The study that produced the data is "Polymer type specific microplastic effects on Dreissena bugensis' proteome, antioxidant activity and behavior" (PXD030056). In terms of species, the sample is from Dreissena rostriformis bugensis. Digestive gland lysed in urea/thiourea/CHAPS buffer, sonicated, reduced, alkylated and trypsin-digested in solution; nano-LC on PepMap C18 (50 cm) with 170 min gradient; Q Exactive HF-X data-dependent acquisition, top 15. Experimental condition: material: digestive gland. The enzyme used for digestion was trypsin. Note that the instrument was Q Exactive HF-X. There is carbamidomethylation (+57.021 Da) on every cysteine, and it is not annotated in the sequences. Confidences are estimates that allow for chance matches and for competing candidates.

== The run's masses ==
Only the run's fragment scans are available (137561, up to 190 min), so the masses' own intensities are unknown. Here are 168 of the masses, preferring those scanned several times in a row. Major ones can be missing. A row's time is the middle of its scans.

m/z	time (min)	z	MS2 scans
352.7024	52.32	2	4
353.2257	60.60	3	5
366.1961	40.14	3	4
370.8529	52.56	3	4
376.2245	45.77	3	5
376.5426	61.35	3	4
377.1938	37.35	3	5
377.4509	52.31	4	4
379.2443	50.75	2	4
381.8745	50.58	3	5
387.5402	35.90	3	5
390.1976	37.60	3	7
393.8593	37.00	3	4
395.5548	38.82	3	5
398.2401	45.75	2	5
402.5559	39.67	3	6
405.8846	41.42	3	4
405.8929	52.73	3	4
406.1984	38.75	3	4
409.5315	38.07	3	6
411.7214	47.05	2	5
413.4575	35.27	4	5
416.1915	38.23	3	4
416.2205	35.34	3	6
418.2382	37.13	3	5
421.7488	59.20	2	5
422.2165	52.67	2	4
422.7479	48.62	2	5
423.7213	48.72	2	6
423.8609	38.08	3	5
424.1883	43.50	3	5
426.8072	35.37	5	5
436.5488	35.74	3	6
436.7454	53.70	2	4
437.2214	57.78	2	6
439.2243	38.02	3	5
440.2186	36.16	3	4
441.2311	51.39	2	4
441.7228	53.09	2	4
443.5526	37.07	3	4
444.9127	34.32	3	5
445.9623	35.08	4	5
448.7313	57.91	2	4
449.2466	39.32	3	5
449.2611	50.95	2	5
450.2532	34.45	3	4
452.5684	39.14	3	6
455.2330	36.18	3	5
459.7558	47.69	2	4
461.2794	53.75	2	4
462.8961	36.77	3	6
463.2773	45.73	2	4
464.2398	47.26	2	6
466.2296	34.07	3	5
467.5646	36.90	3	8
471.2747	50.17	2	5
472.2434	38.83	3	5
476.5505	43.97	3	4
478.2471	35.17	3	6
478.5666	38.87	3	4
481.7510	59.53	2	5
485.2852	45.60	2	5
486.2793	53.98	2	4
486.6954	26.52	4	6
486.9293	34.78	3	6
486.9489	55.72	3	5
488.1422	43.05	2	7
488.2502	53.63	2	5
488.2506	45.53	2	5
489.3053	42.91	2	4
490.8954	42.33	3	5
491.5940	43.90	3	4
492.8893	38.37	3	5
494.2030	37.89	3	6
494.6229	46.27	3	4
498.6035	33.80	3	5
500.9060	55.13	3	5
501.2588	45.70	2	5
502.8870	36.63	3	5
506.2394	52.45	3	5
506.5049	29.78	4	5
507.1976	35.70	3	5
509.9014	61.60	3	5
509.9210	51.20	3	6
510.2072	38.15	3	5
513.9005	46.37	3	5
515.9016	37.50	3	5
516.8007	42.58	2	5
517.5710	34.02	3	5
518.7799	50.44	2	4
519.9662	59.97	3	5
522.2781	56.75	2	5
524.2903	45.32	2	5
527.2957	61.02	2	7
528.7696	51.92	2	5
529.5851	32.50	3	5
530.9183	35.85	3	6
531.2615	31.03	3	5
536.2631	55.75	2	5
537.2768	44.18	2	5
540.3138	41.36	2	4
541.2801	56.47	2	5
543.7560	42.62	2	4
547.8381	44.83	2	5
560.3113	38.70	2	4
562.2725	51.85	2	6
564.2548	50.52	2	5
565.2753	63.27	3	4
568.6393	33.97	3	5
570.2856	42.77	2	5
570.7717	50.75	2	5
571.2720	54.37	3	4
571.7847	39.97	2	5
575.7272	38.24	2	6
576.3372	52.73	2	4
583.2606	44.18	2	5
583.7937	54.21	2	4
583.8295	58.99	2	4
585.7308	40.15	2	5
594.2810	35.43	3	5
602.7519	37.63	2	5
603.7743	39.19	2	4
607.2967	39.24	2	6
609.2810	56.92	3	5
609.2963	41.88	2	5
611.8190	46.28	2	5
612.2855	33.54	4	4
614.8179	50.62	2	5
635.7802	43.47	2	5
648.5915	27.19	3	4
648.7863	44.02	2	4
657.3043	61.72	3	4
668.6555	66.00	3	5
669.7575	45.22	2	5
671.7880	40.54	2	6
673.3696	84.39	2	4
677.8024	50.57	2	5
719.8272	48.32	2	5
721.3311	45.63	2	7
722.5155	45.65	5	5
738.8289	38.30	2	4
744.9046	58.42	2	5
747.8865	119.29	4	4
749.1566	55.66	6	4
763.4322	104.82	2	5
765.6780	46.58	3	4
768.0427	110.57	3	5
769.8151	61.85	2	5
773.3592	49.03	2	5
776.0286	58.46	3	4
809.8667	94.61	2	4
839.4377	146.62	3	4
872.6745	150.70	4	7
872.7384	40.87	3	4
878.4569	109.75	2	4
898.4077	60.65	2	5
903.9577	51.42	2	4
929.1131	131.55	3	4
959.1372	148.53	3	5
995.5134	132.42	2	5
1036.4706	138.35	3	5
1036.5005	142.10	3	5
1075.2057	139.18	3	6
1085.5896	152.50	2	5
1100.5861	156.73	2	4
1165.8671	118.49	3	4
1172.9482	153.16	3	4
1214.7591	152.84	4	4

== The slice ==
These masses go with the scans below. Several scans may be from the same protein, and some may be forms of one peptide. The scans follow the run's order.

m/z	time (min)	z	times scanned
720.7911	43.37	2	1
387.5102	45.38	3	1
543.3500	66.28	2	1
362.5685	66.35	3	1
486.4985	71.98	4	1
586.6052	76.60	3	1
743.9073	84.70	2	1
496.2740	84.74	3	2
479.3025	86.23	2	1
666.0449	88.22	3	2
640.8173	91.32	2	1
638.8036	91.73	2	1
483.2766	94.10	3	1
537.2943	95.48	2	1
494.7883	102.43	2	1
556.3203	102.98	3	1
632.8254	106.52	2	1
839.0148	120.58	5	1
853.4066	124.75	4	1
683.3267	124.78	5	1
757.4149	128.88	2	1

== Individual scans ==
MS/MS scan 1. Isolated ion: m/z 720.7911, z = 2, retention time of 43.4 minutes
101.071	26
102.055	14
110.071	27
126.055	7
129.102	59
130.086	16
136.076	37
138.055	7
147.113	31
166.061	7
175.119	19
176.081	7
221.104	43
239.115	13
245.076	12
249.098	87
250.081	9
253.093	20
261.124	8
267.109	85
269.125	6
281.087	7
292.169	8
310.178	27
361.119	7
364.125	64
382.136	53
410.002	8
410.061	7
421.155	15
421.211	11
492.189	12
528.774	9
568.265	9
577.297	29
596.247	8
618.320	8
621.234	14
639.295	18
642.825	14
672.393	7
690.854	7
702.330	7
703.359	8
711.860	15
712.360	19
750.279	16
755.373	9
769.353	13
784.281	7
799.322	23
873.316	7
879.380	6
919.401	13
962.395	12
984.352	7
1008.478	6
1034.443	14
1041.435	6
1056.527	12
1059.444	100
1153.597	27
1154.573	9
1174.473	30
Candidate: no confident match

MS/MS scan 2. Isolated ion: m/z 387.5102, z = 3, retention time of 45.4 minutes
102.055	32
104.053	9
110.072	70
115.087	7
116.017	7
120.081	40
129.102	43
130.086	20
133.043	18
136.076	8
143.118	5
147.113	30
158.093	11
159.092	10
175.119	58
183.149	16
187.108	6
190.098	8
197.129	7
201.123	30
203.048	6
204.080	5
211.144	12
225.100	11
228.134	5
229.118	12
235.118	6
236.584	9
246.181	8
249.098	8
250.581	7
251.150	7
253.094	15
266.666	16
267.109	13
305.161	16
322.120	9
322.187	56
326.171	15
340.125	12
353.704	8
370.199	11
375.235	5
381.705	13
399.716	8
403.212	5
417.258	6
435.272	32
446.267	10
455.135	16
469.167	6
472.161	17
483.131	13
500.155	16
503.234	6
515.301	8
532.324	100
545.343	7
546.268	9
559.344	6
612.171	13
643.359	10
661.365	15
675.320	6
Candidate: CSDHEPLFR (confidence 99%)
Identified fragments: 175.119 = y1, 322.187 = y2, 435.272 = y3, 532.324 = y4, 266.666 = y4^2+, 661.365 = y5, 399.716 = y6^2+, 500.155 = b4, 250.581 = b4^2+, 158.093 = y1-17, 305.161 = y2-17, 417.258 = y3-18, 515.301 = y4-17, 643.359 = y5-18, 133.043 = a1, 472.161 = a4, 183.149 = internal PL-28, 211.144 = internal PL, 225.100 = internal DH-28, 249.098 = internal HE-18, 253.094 = internal DH, 267.109 = internal HE, 340.125 = internal SDH, 469.167 = internal SDHE, 102.055 = imm(E), 110.072 = imm(H), 120.081 = imm(F)

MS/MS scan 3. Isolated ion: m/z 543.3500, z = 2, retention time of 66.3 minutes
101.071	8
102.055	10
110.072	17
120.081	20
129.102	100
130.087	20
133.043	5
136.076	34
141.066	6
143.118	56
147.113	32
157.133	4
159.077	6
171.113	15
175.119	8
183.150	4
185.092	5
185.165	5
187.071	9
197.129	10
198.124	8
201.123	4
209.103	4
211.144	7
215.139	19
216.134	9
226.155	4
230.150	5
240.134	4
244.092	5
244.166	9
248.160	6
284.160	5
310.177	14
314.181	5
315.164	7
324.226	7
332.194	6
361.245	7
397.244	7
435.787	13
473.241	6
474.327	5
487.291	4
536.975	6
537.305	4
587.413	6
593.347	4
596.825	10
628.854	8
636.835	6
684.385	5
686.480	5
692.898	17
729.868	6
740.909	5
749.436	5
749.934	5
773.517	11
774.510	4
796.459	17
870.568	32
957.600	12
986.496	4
Candidate: KSPSVLLTLK (confidence 98%)
Identified fragments: 147.113 = y1, 361.245 = y3, 474.327 = y4, 587.413 = y5, 686.480 = y6, 773.517 = y7, 870.568 = y8, 435.787 = y8^2+, 957.600 = y9, 216.134 = b2, 129.102 = y1-18, 130.087 = y1-17, 198.124 = b2-18, 284.160 = internal PSV, 397.244 = internal PSVL

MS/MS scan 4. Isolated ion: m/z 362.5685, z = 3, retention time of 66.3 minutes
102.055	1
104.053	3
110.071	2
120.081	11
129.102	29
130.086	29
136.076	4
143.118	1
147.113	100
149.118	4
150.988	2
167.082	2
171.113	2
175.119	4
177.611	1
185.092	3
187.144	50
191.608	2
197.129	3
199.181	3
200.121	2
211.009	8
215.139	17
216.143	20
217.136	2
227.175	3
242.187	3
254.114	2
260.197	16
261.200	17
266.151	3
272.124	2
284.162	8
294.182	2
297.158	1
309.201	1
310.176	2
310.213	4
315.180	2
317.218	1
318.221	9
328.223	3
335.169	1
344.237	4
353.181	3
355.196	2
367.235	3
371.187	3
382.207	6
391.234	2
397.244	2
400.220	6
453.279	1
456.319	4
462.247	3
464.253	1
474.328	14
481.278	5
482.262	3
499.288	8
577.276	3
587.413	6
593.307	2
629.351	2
Same neutral mass as scan 3, at another charge and at about the same time. Shared peaks include that scan's y1, y4 and y5.
Candidate: KSPSVLLTLK (confidence 98%)
Identified fragments: 147.113 = y1, 260.197 = y2, 474.328 = y4, 587.413 = y5, 400.220 = b4, 499.288 = b5, 129.102 = y1-18, 130.086 = y1-17, 242.187 = y2-18, 456.319 = y4-18, 382.207 = b4-18, 191.608 = b4-18^2+, 481.278 = b5-18, 482.262 = b5-17, 167.082 = internal SP-18, 185.092 = internal SP, 187.144 = internal LT-28, 197.129 = internal LT-18, 199.181 = internal LL-28, 215.139 = internal LT, 227.175 = internal LL, 254.114 = internal SPS-18, 266.151 = internal PSV-18, 272.124 = internal SPS, 284.162 = internal PSV, 310.213 = internal LLT-18, 328.223 = internal LLT, 397.244 = internal PSVL

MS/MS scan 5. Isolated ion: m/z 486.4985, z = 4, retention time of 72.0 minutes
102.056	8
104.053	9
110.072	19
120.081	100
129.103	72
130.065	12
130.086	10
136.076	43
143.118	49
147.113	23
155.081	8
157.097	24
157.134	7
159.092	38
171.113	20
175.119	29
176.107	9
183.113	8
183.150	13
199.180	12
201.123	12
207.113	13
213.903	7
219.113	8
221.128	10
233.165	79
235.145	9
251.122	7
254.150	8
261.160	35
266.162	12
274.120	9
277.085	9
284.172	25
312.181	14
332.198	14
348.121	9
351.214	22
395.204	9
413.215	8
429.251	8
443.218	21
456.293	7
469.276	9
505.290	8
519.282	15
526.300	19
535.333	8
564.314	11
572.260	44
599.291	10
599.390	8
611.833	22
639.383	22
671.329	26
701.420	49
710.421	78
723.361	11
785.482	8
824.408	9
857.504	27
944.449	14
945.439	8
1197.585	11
Candidate: AVMESVKPGVSWVEMHR selected as M+1 (confidence 99%)
Identified fragments: 175.119 = y1, 312.181 = y2, 443.218 = y3, 572.260 = y4, 671.329 = y5, 944.449 = y7, 1197.585 = y10, 599.291 = y10^2+, 171.113 = b2, 413.215 = b8-17^2+, 143.118 = a2, 254.150 = internal PGV, 348.121 = internal MES, 102.056 = imm(E), 104.053 = imm(M), 110.072 = imm(H), 159.092 = imm(W)

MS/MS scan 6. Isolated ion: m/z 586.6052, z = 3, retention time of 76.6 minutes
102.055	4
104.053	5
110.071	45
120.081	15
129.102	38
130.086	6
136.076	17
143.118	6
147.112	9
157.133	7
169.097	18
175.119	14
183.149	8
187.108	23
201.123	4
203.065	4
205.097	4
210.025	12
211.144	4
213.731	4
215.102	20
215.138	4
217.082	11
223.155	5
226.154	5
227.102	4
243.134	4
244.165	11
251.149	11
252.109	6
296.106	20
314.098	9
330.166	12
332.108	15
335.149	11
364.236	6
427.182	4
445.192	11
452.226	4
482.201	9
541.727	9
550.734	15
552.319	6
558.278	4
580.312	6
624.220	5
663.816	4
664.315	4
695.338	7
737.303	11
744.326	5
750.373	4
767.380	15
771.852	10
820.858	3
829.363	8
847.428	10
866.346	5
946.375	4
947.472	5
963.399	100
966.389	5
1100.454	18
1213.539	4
Candidate: VDSELLHPEICECR selected as M+1 (confidence 99%)
Identified fragments: 175.119 = y1, 335.149 = y2, 624.220 = y4, 737.303 = y5, 866.346 = y6, 963.399 = y7, 482.201 = y7^2+, 1100.454 = y8, 550.734 = y8^2+, 1213.539 = y9, 663.816 = y10^2+, 771.852 = y12^2+, 829.363 = y13^2+, 215.102 = b2, 946.375 = y7-17, 541.727 = y8-18^2+, 820.858 = y13-17^2+, 187.108 = a2, 203.065 = internal DS, 215.138 = internal EL-28, 217.082 = internal SE, 223.155 = internal LH-28, 227.102 = internal PE, 243.134 = internal EL, 251.149 = internal LH, 314.098 = internal DSE-18, 330.166 = internal SEL, 332.108 = internal DSE, 445.192 = internal DSEL, 102.055 = imm(E), 110.071 = imm(H), 664.315 = y10^2+ M+1

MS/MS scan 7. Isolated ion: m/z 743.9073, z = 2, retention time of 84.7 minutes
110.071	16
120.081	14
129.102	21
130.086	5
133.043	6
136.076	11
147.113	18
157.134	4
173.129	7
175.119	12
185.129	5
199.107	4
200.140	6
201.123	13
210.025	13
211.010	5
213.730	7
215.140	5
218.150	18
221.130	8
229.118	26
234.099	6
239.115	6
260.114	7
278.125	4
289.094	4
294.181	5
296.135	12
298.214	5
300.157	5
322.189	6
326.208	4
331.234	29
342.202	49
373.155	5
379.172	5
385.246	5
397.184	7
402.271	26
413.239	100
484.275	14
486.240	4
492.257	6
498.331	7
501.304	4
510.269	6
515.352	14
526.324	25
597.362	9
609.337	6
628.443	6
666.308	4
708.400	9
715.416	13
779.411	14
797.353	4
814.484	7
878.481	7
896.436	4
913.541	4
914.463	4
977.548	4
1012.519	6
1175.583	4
Candidate: GTHTLVVPM[+15.9949]QLFK (confidence 99%)
Identified fragments: 147.113 = y1, 294.181 = y2, 779.411 = y6, 878.481 = y7, 977.548 = y8, 296.135 = b3, 397.184 = b4, 510.269 = b5, 609.337 = b6, 708.400 = b7, 129.102 = y1-18, 130.086 = y1-17, 715.416 = y6-64, 814.484 = y7-64, 278.125 = b3-18, 379.172 = b4-18, 492.257 = b5-18, 110.071 = imm(H), 120.081 = imm(F)

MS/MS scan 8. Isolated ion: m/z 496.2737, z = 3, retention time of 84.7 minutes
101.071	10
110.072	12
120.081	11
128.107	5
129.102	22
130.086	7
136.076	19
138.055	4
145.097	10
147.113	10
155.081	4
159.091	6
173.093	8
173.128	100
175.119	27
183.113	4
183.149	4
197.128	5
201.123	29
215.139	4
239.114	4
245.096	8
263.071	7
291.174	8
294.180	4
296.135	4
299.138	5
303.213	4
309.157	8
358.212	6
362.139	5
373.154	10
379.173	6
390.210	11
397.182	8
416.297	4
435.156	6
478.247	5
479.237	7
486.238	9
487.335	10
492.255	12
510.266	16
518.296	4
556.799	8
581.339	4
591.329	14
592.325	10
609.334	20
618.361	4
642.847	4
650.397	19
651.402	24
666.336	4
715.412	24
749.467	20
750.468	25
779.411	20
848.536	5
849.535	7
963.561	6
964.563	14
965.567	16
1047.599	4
Same neutral mass as scan 7, at another charge and at about the same time. Recurring here: that scan's b3, b4, b5, b6, y1, y2 and y6.
Candidate: GTHTLVVPM[+15.9949]QLFK (confidence 99%)
Identified fragments: 147.113 = y1, 294.180 = y2, 779.411 = y6, 390.210 = y6^2+, 296.135 = b3, 397.182 = b4, 510.266 = b5, 609.334 = b6, 129.102 = y1-18, 130.086 = y1-17, 518.296 = y4-17, 618.361 = y5-64, 715.412 = y6-64, 358.212 = y6-64^2+, 379.173 = b4-18, 492.255 = b5-18, 591.329 = b6-18, 581.339 = a6, 373.154 = internal PM[+15.9949]Q, 486.238 = internal PM[+15.9949]QL, 101.071 = imm(Q), 110.072 = imm(H), 120.081 = imm(F)
Likely interfering peptide: TVTAM[+15.9949]DVVYALKR/3 at m/z 494.94, with 175.119 = y1, 201.123 = b2, 303.213 = y2, 416.297 = y3, 487.335 = y4, 650.397 = y5, 749.467 = y6, 848.536 = y7, 963.561 = y8

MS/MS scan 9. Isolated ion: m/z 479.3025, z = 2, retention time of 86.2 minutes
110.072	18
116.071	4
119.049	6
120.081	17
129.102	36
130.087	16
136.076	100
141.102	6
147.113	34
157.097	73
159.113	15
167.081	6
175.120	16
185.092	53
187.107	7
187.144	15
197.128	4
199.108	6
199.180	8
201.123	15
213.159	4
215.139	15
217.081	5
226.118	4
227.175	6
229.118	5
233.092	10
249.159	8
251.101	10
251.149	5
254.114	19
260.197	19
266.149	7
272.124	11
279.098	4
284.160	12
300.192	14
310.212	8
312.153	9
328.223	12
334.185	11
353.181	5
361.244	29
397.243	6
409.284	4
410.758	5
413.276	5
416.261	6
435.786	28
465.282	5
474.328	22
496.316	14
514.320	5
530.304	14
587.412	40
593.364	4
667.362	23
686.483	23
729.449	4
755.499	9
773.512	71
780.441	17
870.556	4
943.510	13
Against scan 4, this peptide measures about 128.09 Da lighter. Shared peaks include that scan's y1, y2, y4 and y5. Shifted by that mass: that scan's b4 to 272.124 (b3 here).
Candidate: SPSVLLTLK (confidence 99%)
Identified fragments: 147.113 = y1, 260.197 = y2, 361.244 = y3, 474.328 = y4, 587.412 = y5, 686.483 = y6, 773.512 = y7, 435.786 = y8^2+, 185.092 = b2, 272.124 = b3, 129.102 = y1-18, 130.087 = y1-17, 755.499 = y7-18, 167.081 = b2-18, 254.114 = b3-18, 353.181 = b4-18, 157.097 = a2, 159.113 = internal SV-28, 187.107 = internal SV, 187.144 = internal LT-28, 197.128 = internal LT-18, 199.180 = internal LL-28, 213.159 = internal VL, 215.139 = internal LT, 227.175 = internal LL, 266.149 = internal PSV-18, 284.160 = internal PSV, 300.192 = internal SVL, 310.212 = internal LLT-18, 328.223 = internal LLT, 397.243 = internal PSVL, 413.276 = internal SVLL

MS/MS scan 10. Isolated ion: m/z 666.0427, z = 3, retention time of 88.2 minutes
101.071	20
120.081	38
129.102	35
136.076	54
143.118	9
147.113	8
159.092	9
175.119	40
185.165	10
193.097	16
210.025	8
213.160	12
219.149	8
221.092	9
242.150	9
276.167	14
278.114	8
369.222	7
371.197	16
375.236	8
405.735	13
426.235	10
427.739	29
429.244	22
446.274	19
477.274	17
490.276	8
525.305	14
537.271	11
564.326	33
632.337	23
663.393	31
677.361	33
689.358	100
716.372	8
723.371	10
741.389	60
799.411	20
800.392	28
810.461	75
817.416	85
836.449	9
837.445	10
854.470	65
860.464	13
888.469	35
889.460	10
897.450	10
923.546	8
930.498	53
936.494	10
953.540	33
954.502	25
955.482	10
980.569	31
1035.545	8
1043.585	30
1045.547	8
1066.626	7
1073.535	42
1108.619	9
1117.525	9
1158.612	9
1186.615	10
Candidate: NSKIPSGAVIVLQGGEAVTR (confidence 60%) or NSKIPSGAIVVLQGGEAVTR (confidence 15%)
The peaks leave doubt about the order of one residue pair.
Identified fragments for the leading candidate: 175.119 = y1, 276.167 = y2, 375.236 = y3, 446.274 = y4, 632.337 = y6, 689.358 = y7, 817.416 = y8, 930.498 = y9, 854.470 = b9, 427.739 = b9^2+, 1066.626 = b11, 429.244 = y4-17, 799.411 = y8-18, 800.392 = y8-17, 426.235 = b4-17, 837.445 = b9-17, 525.305 = b11-17^2+, 101.071 = imm(Q)

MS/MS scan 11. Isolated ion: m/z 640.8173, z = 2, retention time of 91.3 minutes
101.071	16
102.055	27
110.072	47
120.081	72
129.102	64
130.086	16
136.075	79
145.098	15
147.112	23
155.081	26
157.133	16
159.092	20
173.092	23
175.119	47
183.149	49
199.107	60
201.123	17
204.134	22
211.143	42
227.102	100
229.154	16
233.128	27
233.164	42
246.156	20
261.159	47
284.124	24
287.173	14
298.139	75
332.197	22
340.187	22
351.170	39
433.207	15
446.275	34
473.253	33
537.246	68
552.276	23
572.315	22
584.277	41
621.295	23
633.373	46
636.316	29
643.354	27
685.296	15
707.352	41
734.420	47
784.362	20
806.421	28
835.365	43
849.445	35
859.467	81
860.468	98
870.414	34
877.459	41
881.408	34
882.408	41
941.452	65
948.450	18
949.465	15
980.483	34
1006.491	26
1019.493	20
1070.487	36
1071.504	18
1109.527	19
Candidate: LPEAYAVWM[+15.9949]GK (confidence 99%)
Identified fragments: 147.112 = y1, 204.134 = y2, 351.170 = y3, 537.246 = y4, 636.316 = y5, 707.352 = y6, 870.414 = y7, 941.452 = y8, 1070.487 = y9, 584.277 = y10^2+, 211.143 = b2, 340.187 = b3, 129.102 = y1-18, 130.086 = y1-17, 287.173 = y3-64, 473.253 = y4-64, 572.315 = y5-64, 643.354 = y6-64, 806.421 = y7-64, 877.459 = y8-64, 1006.491 = y9-64, 552.276 = y10-64^2+, 183.149 = a2, 298.139 = internal PEA, 102.055 = imm(E), 136.075 = imm(Y), 159.092 = imm(W)

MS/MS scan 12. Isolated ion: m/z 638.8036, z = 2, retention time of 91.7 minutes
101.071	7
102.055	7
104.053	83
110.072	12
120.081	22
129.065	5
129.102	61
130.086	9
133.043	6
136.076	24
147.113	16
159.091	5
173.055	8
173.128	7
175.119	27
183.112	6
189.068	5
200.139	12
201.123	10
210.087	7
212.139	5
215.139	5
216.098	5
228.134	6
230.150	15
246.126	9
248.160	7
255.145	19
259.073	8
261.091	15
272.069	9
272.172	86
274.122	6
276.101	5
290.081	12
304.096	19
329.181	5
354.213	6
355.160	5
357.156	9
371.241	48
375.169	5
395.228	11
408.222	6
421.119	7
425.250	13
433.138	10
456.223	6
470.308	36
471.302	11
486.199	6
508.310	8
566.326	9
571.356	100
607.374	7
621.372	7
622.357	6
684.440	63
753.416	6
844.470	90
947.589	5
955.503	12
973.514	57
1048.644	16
Candidate: DGMECLTVVPR (confidence 99%)
Identified fragments: 175.119 = y1, 272.172 = y2, 371.241 = y3, 470.308 = y4, 571.356 = y5, 684.440 = y6, 844.470 = y7, 973.514 = y8, 173.055 = b2, 304.096 = b3, 433.138 = b4, 255.145 = y2-17, 354.213 = y3-17, 955.503 = y8-18, 276.101 = a3, 173.128 = internal TV-28, 183.112 = internal TV-18, 189.068 = internal GM, 201.123 = internal TV, 215.139 = internal LT, 246.126 = internal CL-28, 261.091 = internal ME, 272.069 = internal EC-18, 274.122 = internal CL, 290.081 = internal EC, 357.156 = internal CLT-18, 375.169 = internal CLT, 421.119 = internal MEC, 102.055 = imm(E), 104.053 = imm(M), 133.043 = imm(C(cam))

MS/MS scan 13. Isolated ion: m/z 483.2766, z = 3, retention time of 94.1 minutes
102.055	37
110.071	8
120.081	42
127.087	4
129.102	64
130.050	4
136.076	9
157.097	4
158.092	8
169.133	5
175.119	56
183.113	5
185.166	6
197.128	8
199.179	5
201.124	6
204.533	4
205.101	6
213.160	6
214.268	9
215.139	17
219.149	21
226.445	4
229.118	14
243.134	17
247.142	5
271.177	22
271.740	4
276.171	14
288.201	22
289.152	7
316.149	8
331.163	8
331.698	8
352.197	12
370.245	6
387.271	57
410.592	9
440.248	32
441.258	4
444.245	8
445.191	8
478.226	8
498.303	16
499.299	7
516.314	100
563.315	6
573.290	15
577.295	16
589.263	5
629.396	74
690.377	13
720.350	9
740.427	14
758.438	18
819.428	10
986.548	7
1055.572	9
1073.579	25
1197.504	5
Candidate: VFKSDLELEVLR (confidence 99%)
Identified fragments: 175.119 = y1, 288.201 = y2, 387.271 = y3, 516.314 = y4, 629.396 = y5, 758.438 = y6, 986.548 = y8, 1073.579 = y9, 247.142 = b2, 577.295 = b5, 289.152 = b5^2+, 690.377 = b6, 819.428 = b7, 158.092 = y1-17, 271.177 = y2-17, 370.245 = y3-17, 498.303 = y4-18, 740.427 = y6-18, 1055.572 = y9-18, 219.149 = a2, 185.166 = internal VL-28, 201.124 = internal DL-28, 213.160 = internal VL, 215.139 = internal LE-28, 229.118 = internal DL, 243.134 = internal LE, 276.171 = internal FK, 316.149 = internal SDL, 444.245 = internal KSDL, 445.191 = internal SDLE, 478.226 = internal FKSD, 102.055 = imm(E), 120.081 = imm(F)

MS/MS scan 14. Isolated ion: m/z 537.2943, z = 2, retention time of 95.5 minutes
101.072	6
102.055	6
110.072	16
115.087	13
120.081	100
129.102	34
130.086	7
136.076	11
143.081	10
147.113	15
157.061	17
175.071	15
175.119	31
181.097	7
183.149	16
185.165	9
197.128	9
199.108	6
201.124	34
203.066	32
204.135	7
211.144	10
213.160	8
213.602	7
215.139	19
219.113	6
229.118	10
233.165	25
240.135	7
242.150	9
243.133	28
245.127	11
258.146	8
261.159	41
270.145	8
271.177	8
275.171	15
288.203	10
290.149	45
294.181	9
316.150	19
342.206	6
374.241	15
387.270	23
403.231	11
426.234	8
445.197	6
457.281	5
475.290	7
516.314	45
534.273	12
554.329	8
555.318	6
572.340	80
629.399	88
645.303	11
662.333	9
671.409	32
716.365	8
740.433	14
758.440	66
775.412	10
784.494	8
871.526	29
Against scan 13, this peptide measures about 374.23 Da lighter. Shared peaks include that scan's y1, y2, y3, y4, y5 and y6. Moved by the same mass: that scan's b5 to 203.066 (b2 here), b6 to 316.150 (b3 here), b7 to 445.197 (b4 here).
Candidate: SDLELEVLR (confidence 99%)
Identified fragments: 175.119 = y1, 288.203 = y2, 387.270 = y3, 516.314 = y4, 629.399 = y5, 758.440 = y6, 871.526 = y7, 203.066 = b2, 316.150 = b3, 445.197 = b4, 271.177 = y2-17, 740.433 = y6-18, 175.071 = a2, 102.055 = imm(E)

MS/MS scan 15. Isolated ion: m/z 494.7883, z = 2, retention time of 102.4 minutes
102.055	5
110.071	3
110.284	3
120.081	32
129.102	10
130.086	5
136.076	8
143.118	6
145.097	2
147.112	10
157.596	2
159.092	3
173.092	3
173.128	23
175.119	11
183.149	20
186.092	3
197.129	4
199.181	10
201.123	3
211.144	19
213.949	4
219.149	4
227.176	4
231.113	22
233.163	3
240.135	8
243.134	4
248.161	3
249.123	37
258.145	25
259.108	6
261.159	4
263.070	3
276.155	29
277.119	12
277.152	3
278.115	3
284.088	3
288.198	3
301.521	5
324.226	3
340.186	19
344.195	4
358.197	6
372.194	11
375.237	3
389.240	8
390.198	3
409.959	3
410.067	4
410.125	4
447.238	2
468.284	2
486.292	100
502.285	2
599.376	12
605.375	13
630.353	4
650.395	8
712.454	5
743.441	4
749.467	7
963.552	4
Candidate: EFLIPIEK (confidence 99%)
Identified fragments: 147.112 = y1, 276.155 = y2, 389.240 = y3, 486.292 = y4, 599.376 = y5, 712.454 = y6, 277.119 = b2, 390.198 = b3, 129.102 = y1-18, 130.086 = y1-17, 258.145 = y2-18, 468.284 = y4-18, 259.108 = b2-18, 372.194 = b3-18, 102.055 = a1, 249.123 = a2, 183.149 = internal IP-28, 199.181 = internal LI-28, 211.144 = internal IP, 227.176 = internal LI, 233.163 = internal FL-28, 243.134 = internal IE, 261.159 = internal FL, 324.226 = internal LIP, 340.186 = internal PIE, 120.081 = imm(F)

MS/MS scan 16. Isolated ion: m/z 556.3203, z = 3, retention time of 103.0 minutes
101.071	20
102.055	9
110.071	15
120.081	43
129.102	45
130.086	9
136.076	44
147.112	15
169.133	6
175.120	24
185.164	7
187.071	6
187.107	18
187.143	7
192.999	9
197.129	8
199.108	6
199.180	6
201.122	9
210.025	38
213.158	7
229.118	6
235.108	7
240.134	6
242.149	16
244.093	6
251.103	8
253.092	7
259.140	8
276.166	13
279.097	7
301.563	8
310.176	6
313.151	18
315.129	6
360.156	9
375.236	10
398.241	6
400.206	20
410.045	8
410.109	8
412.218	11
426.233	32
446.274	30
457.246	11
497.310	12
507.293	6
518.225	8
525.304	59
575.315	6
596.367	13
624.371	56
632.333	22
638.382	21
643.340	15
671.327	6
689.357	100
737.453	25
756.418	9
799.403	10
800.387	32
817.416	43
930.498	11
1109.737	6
Candidate: IPSGAIVVLQGGEAVTR (confidence 95%)
Identified fragments: 175.120 = y1, 276.166 = y2, 375.236 = y3, 446.274 = y4, 575.315 = y5, 632.333 = y6, 689.357 = y7, 817.416 = y8, 930.498 = y9, 426.233 = b5, 638.382 = b7, 737.453 = b8, 259.140 = y2-17, 799.403 = y8-18, 800.387 = y8-17, 400.206 = y8-18^2+, 457.246 = y9-17^2+, 398.241 = a5, 242.149 = internal GAI, 244.093 = internal GGE, 313.151 = internal PSGA, 315.129 = internal GGEA, 525.304 = internal PSGAIV, 101.071 = imm(Q), 102.055 = imm(E)

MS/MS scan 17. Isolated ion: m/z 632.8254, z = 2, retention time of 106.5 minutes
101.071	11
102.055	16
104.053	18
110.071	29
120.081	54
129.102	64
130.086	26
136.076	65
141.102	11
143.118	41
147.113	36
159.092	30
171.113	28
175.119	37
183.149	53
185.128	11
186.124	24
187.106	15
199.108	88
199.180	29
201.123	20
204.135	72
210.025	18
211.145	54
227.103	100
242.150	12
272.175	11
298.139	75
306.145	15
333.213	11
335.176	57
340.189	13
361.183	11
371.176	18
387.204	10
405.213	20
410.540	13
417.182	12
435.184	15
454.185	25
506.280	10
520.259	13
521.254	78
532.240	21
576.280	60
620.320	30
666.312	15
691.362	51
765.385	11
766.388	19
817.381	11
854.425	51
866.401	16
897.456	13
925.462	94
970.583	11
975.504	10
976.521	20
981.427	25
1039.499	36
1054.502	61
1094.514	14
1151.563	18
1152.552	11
Compared with scan 11, the neutral mass is about 15.98 Da lighter. The peaks in common include scan 11's b2, b3, y1 and y2. Shifted by that mass: scan 11's y4 to 521.254, y5 to 620.320, y6 to 691.362, y7 to 854.425, y8 to 925.462.
Candidate: LPEAYAVWMGK (confidence 99%)
Identified fragments: 147.113 = y1, 204.135 = y2, 335.176 = y3, 521.254 = y4, 620.320 = y5, 691.362 = y6, 854.425 = y7, 925.462 = y8, 1054.502 = y9, 1151.563 = y10, 576.280 = y10^2+, 211.145 = b2, 340.189 = b3, 129.102 = y1-18, 130.086 = y1-17, 186.124 = y2-18, 187.106 = y2-17, 183.149 = a2, 143.118 = internal AV-28, 171.113 = internal AV, 199.108 = internal PE-28, 227.103 = internal PE, 298.139 = internal PEA, 306.145 = internal AYA, 405.213 = internal AYAV, 520.259 = internal YAVW, 532.240 = internal PEAYA, 102.055 = imm(E), 104.053 = imm(M), 136.076 = imm(Y), 159.092 = imm(W)

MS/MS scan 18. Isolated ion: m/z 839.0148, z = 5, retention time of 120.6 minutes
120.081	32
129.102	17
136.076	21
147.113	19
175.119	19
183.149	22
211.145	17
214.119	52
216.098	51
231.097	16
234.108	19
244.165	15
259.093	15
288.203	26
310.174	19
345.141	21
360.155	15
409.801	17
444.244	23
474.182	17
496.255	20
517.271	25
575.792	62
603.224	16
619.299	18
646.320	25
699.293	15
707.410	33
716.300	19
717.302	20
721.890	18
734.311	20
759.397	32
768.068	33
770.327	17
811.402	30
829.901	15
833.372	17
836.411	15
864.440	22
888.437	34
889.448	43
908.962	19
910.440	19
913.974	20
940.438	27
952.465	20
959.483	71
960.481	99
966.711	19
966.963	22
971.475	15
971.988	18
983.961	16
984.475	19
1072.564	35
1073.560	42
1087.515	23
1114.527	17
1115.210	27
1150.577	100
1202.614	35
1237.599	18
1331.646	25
Candidate: VNLGAVFM[+15.9949]PHGLGHFMGIDTHDVGGYPEGTERIPEPGLR selected as M+2 (confidence 25%) or VNLGAVFMPHGLGHFM[+15.9949]GIDTHDVGGYPEGTERIPEPGLR selected as M+2 (confidence 20%)
The peaks do not settle the modification site.
Identified fragments for the leading candidate: 175.119 = y1, 288.203 = y2, 864.440 = y16^2+, 913.974 = y17^2+, 214.119 = b2, 310.174 = b3-17, 120.081 = imm(F), 136.076 = imm(Y)

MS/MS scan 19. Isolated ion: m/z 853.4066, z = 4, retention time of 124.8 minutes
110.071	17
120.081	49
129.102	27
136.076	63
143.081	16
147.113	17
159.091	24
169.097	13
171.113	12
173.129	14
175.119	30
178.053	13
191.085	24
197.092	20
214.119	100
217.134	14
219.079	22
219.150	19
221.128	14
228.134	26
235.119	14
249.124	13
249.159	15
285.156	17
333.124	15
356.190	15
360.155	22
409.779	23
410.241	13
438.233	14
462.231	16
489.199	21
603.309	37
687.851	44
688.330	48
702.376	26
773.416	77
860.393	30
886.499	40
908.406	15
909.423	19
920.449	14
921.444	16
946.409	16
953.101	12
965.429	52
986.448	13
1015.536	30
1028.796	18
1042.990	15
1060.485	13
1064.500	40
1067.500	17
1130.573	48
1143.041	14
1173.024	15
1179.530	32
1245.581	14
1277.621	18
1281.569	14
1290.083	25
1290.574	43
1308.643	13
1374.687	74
Candidate: VNLGAVFMPHGLGHFMGIDTHDVGGYPEGTER (confidence 90%)
Identified fragments: 175.119 = y1, 462.231 = y4, 688.330 = y6, 908.406 = y8, 965.429 = y9, 1064.500 = y10, 1179.530 = y11, 1173.024 = y22^2+, 1290.083 = y24^2+, 860.393 = y24^3+, 953.101 = y26^3+, 1028.796 = y29^3+, 214.119 = b2, 1281.569 = y24-17^2+, 197.092 = b2-17, 438.233 = b5-17, 228.134 = internal GAV, 285.156 = internal NLG, 356.190 = internal NLGA, 110.071 = imm(H), 120.081 = imm(F), 136.076 = imm(Y), 1290.574 = y24^2+ M+1

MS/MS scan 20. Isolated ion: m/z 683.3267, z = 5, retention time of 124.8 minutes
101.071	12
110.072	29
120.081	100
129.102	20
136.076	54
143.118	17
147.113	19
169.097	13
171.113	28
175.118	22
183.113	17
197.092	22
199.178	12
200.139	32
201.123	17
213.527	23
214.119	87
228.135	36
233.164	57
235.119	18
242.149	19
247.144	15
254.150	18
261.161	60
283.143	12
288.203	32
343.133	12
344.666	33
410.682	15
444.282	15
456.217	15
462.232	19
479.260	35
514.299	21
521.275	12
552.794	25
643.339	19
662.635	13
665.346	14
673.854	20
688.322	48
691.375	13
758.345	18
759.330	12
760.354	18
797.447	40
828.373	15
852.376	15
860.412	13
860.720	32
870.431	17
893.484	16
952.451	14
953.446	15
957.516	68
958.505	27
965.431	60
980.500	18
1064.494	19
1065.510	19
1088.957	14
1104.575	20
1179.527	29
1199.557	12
Candidate: VNLGAVFMPHGLGHFMGIDTHDVGGYPEGTER selected as M+2 (confidence 90%)
Identified fragments: 175.118 = y1, 462.232 = y4, 688.322 = y6, 344.666 = y6^2+, 965.431 = y9, 1064.494 = y10, 1179.527 = y11, 214.119 = b2, 197.092 = b2-17, 228.135 = internal GAV, 242.149 = internal LGA, 110.072 = imm(H), 120.081 = imm(F), 136.076 = imm(Y)

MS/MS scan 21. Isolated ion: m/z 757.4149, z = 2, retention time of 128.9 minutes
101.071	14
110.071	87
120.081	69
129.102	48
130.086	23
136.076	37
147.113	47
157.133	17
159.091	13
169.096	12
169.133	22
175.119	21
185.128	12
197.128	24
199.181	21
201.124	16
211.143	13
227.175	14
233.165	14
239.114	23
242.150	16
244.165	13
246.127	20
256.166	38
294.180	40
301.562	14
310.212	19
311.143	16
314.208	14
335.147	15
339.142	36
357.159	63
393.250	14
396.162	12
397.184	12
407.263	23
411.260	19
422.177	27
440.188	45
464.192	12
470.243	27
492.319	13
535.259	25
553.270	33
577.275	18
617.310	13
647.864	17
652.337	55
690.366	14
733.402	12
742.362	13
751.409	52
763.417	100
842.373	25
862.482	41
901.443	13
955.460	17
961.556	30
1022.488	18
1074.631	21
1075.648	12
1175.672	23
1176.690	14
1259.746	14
Candidate: [+43.0058]-GTHTLVVPMQLFK (confidence 80%)
Identified fragments: 147.113 = y1, 294.180 = y2, 407.263 = y3, 763.417 = y6, 862.482 = y7, 961.556 = y8, 1074.631 = y9, 1175.672 = y10, 339.142 = b3, 440.188 = b4, 553.270 = b5, 652.337 = b6, 751.409 = b7, 129.102 = y1-18, 130.086 = y1-17, 647.864 = y11-18^2+, 422.177 = b4-18, 535.259 = b5-18, 733.402 = b7-18, 311.143 = a3, 169.133 = internal VP-28, 197.128 = internal VP, 239.114 = internal TH, 242.150 = internal QL, 314.208 = internal TLV, 357.159 = internal PMQ, 470.243 = internal PMQL, 617.310 = internal PMQLF, 101.071 = imm(Q), 110.071 = imm(H), 120.081 = imm(F)

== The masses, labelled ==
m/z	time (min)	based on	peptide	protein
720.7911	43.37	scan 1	unknown	-
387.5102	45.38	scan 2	CSDHEPLFR	Xaa-Pro dipeptidase (A0A9D4IG83)
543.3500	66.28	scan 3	KSPSVLLTLK	Xaa-Pro dipeptidase (A0A9D4IG83)
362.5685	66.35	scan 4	KSPSVLLTLK	Xaa-Pro dipeptidase (A0A9D4IG83)
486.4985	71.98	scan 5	AVMESVKPGVSWVEMHR selected as M+1	Xaa-Pro dipeptidase (A0A9D4IG83)
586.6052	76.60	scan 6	VDSELLHPEICECR selected as M+1	Xaa-Pro dipeptidase (A0A9D4IG83)
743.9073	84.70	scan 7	GTHTLVVPM[+15.9949]QLFK	Xaa-Pro dipeptidase (A0A9D4IG83)
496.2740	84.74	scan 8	GTHTLVVPM[+15.9949]QLFK	Xaa-Pro dipeptidase (A0A9D4IG83)
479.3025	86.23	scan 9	SPSVLLTLK	Xaa-Pro dipeptidase (A0A9D4IG83)
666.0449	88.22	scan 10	NSKIPSGAVIVLQGGEAVTR (uncertain)	-
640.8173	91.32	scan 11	LPEAYAVWM[+15.9949]GK	Xaa-Pro dipeptidase (A0A9D4IG83)
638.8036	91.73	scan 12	DGMECLTVVPR	Xaa-Pro dipeptidase (A0A9D4IG83)
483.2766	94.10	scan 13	VFKSDLELEVLR	Xaa-Pro dipeptidase (A0A9D4IG83)
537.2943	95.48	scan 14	SDLELEVLR	Xaa-Pro dipeptidase (A0A9D4IG83)
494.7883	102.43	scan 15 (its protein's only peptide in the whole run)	EFLIPIEK	SHSP domain-containing protein (A0A9D4S2L9) (rests on one peptide)
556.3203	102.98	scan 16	IPSGAIVVLQGGEAVTR	Xaa-Pro dipeptidase (A0A9D4IG83)
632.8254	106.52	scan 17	LPEAYAVWMGK	Xaa-Pro dipeptidase (A0A9D4IG83)
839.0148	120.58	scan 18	VNLGAVFM[+15.9949]PHGLGHFMGIDTHDVGGYPEGTERIPEPGLR selected as M+2 (only a guess)	Xaa-Pro dipeptidase (A0A9D4IG83), if the peptide is right
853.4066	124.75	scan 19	VNLGAVFMPHGLGHFMGIDTHDVGGYPEGTER	Xaa-Pro dipeptidase (A0A9D4IG83)
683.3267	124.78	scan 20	VNLGAVFMPHGLGHFMGIDTHDVGGYPEGTER selected as M+2	Xaa-Pro dipeptidase (A0A9D4IG83)
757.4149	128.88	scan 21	[+43.0058]-GTHTLVVPMQLFK (uncertain)	Xaa-Pro dipeptidase (A0A9D4IG83), if the peptide is right

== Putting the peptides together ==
- Scans 2, 3, 4, 5, 6, 7, 8, 9, 11, 12, 13, 14, 16, 17, 19 and 20: 12 peptides of Xaa-Pro dipeptidase (DPMN_175637, A0A9D4IG83, Dreissena polymorpha). These scans cover residues 13-25, 41-57, 59-67, 101-111, 140-149, 172-197, 316-332, 358-389 and 461-471 of its 500 residues. Scans 18 and 21 may belong here too.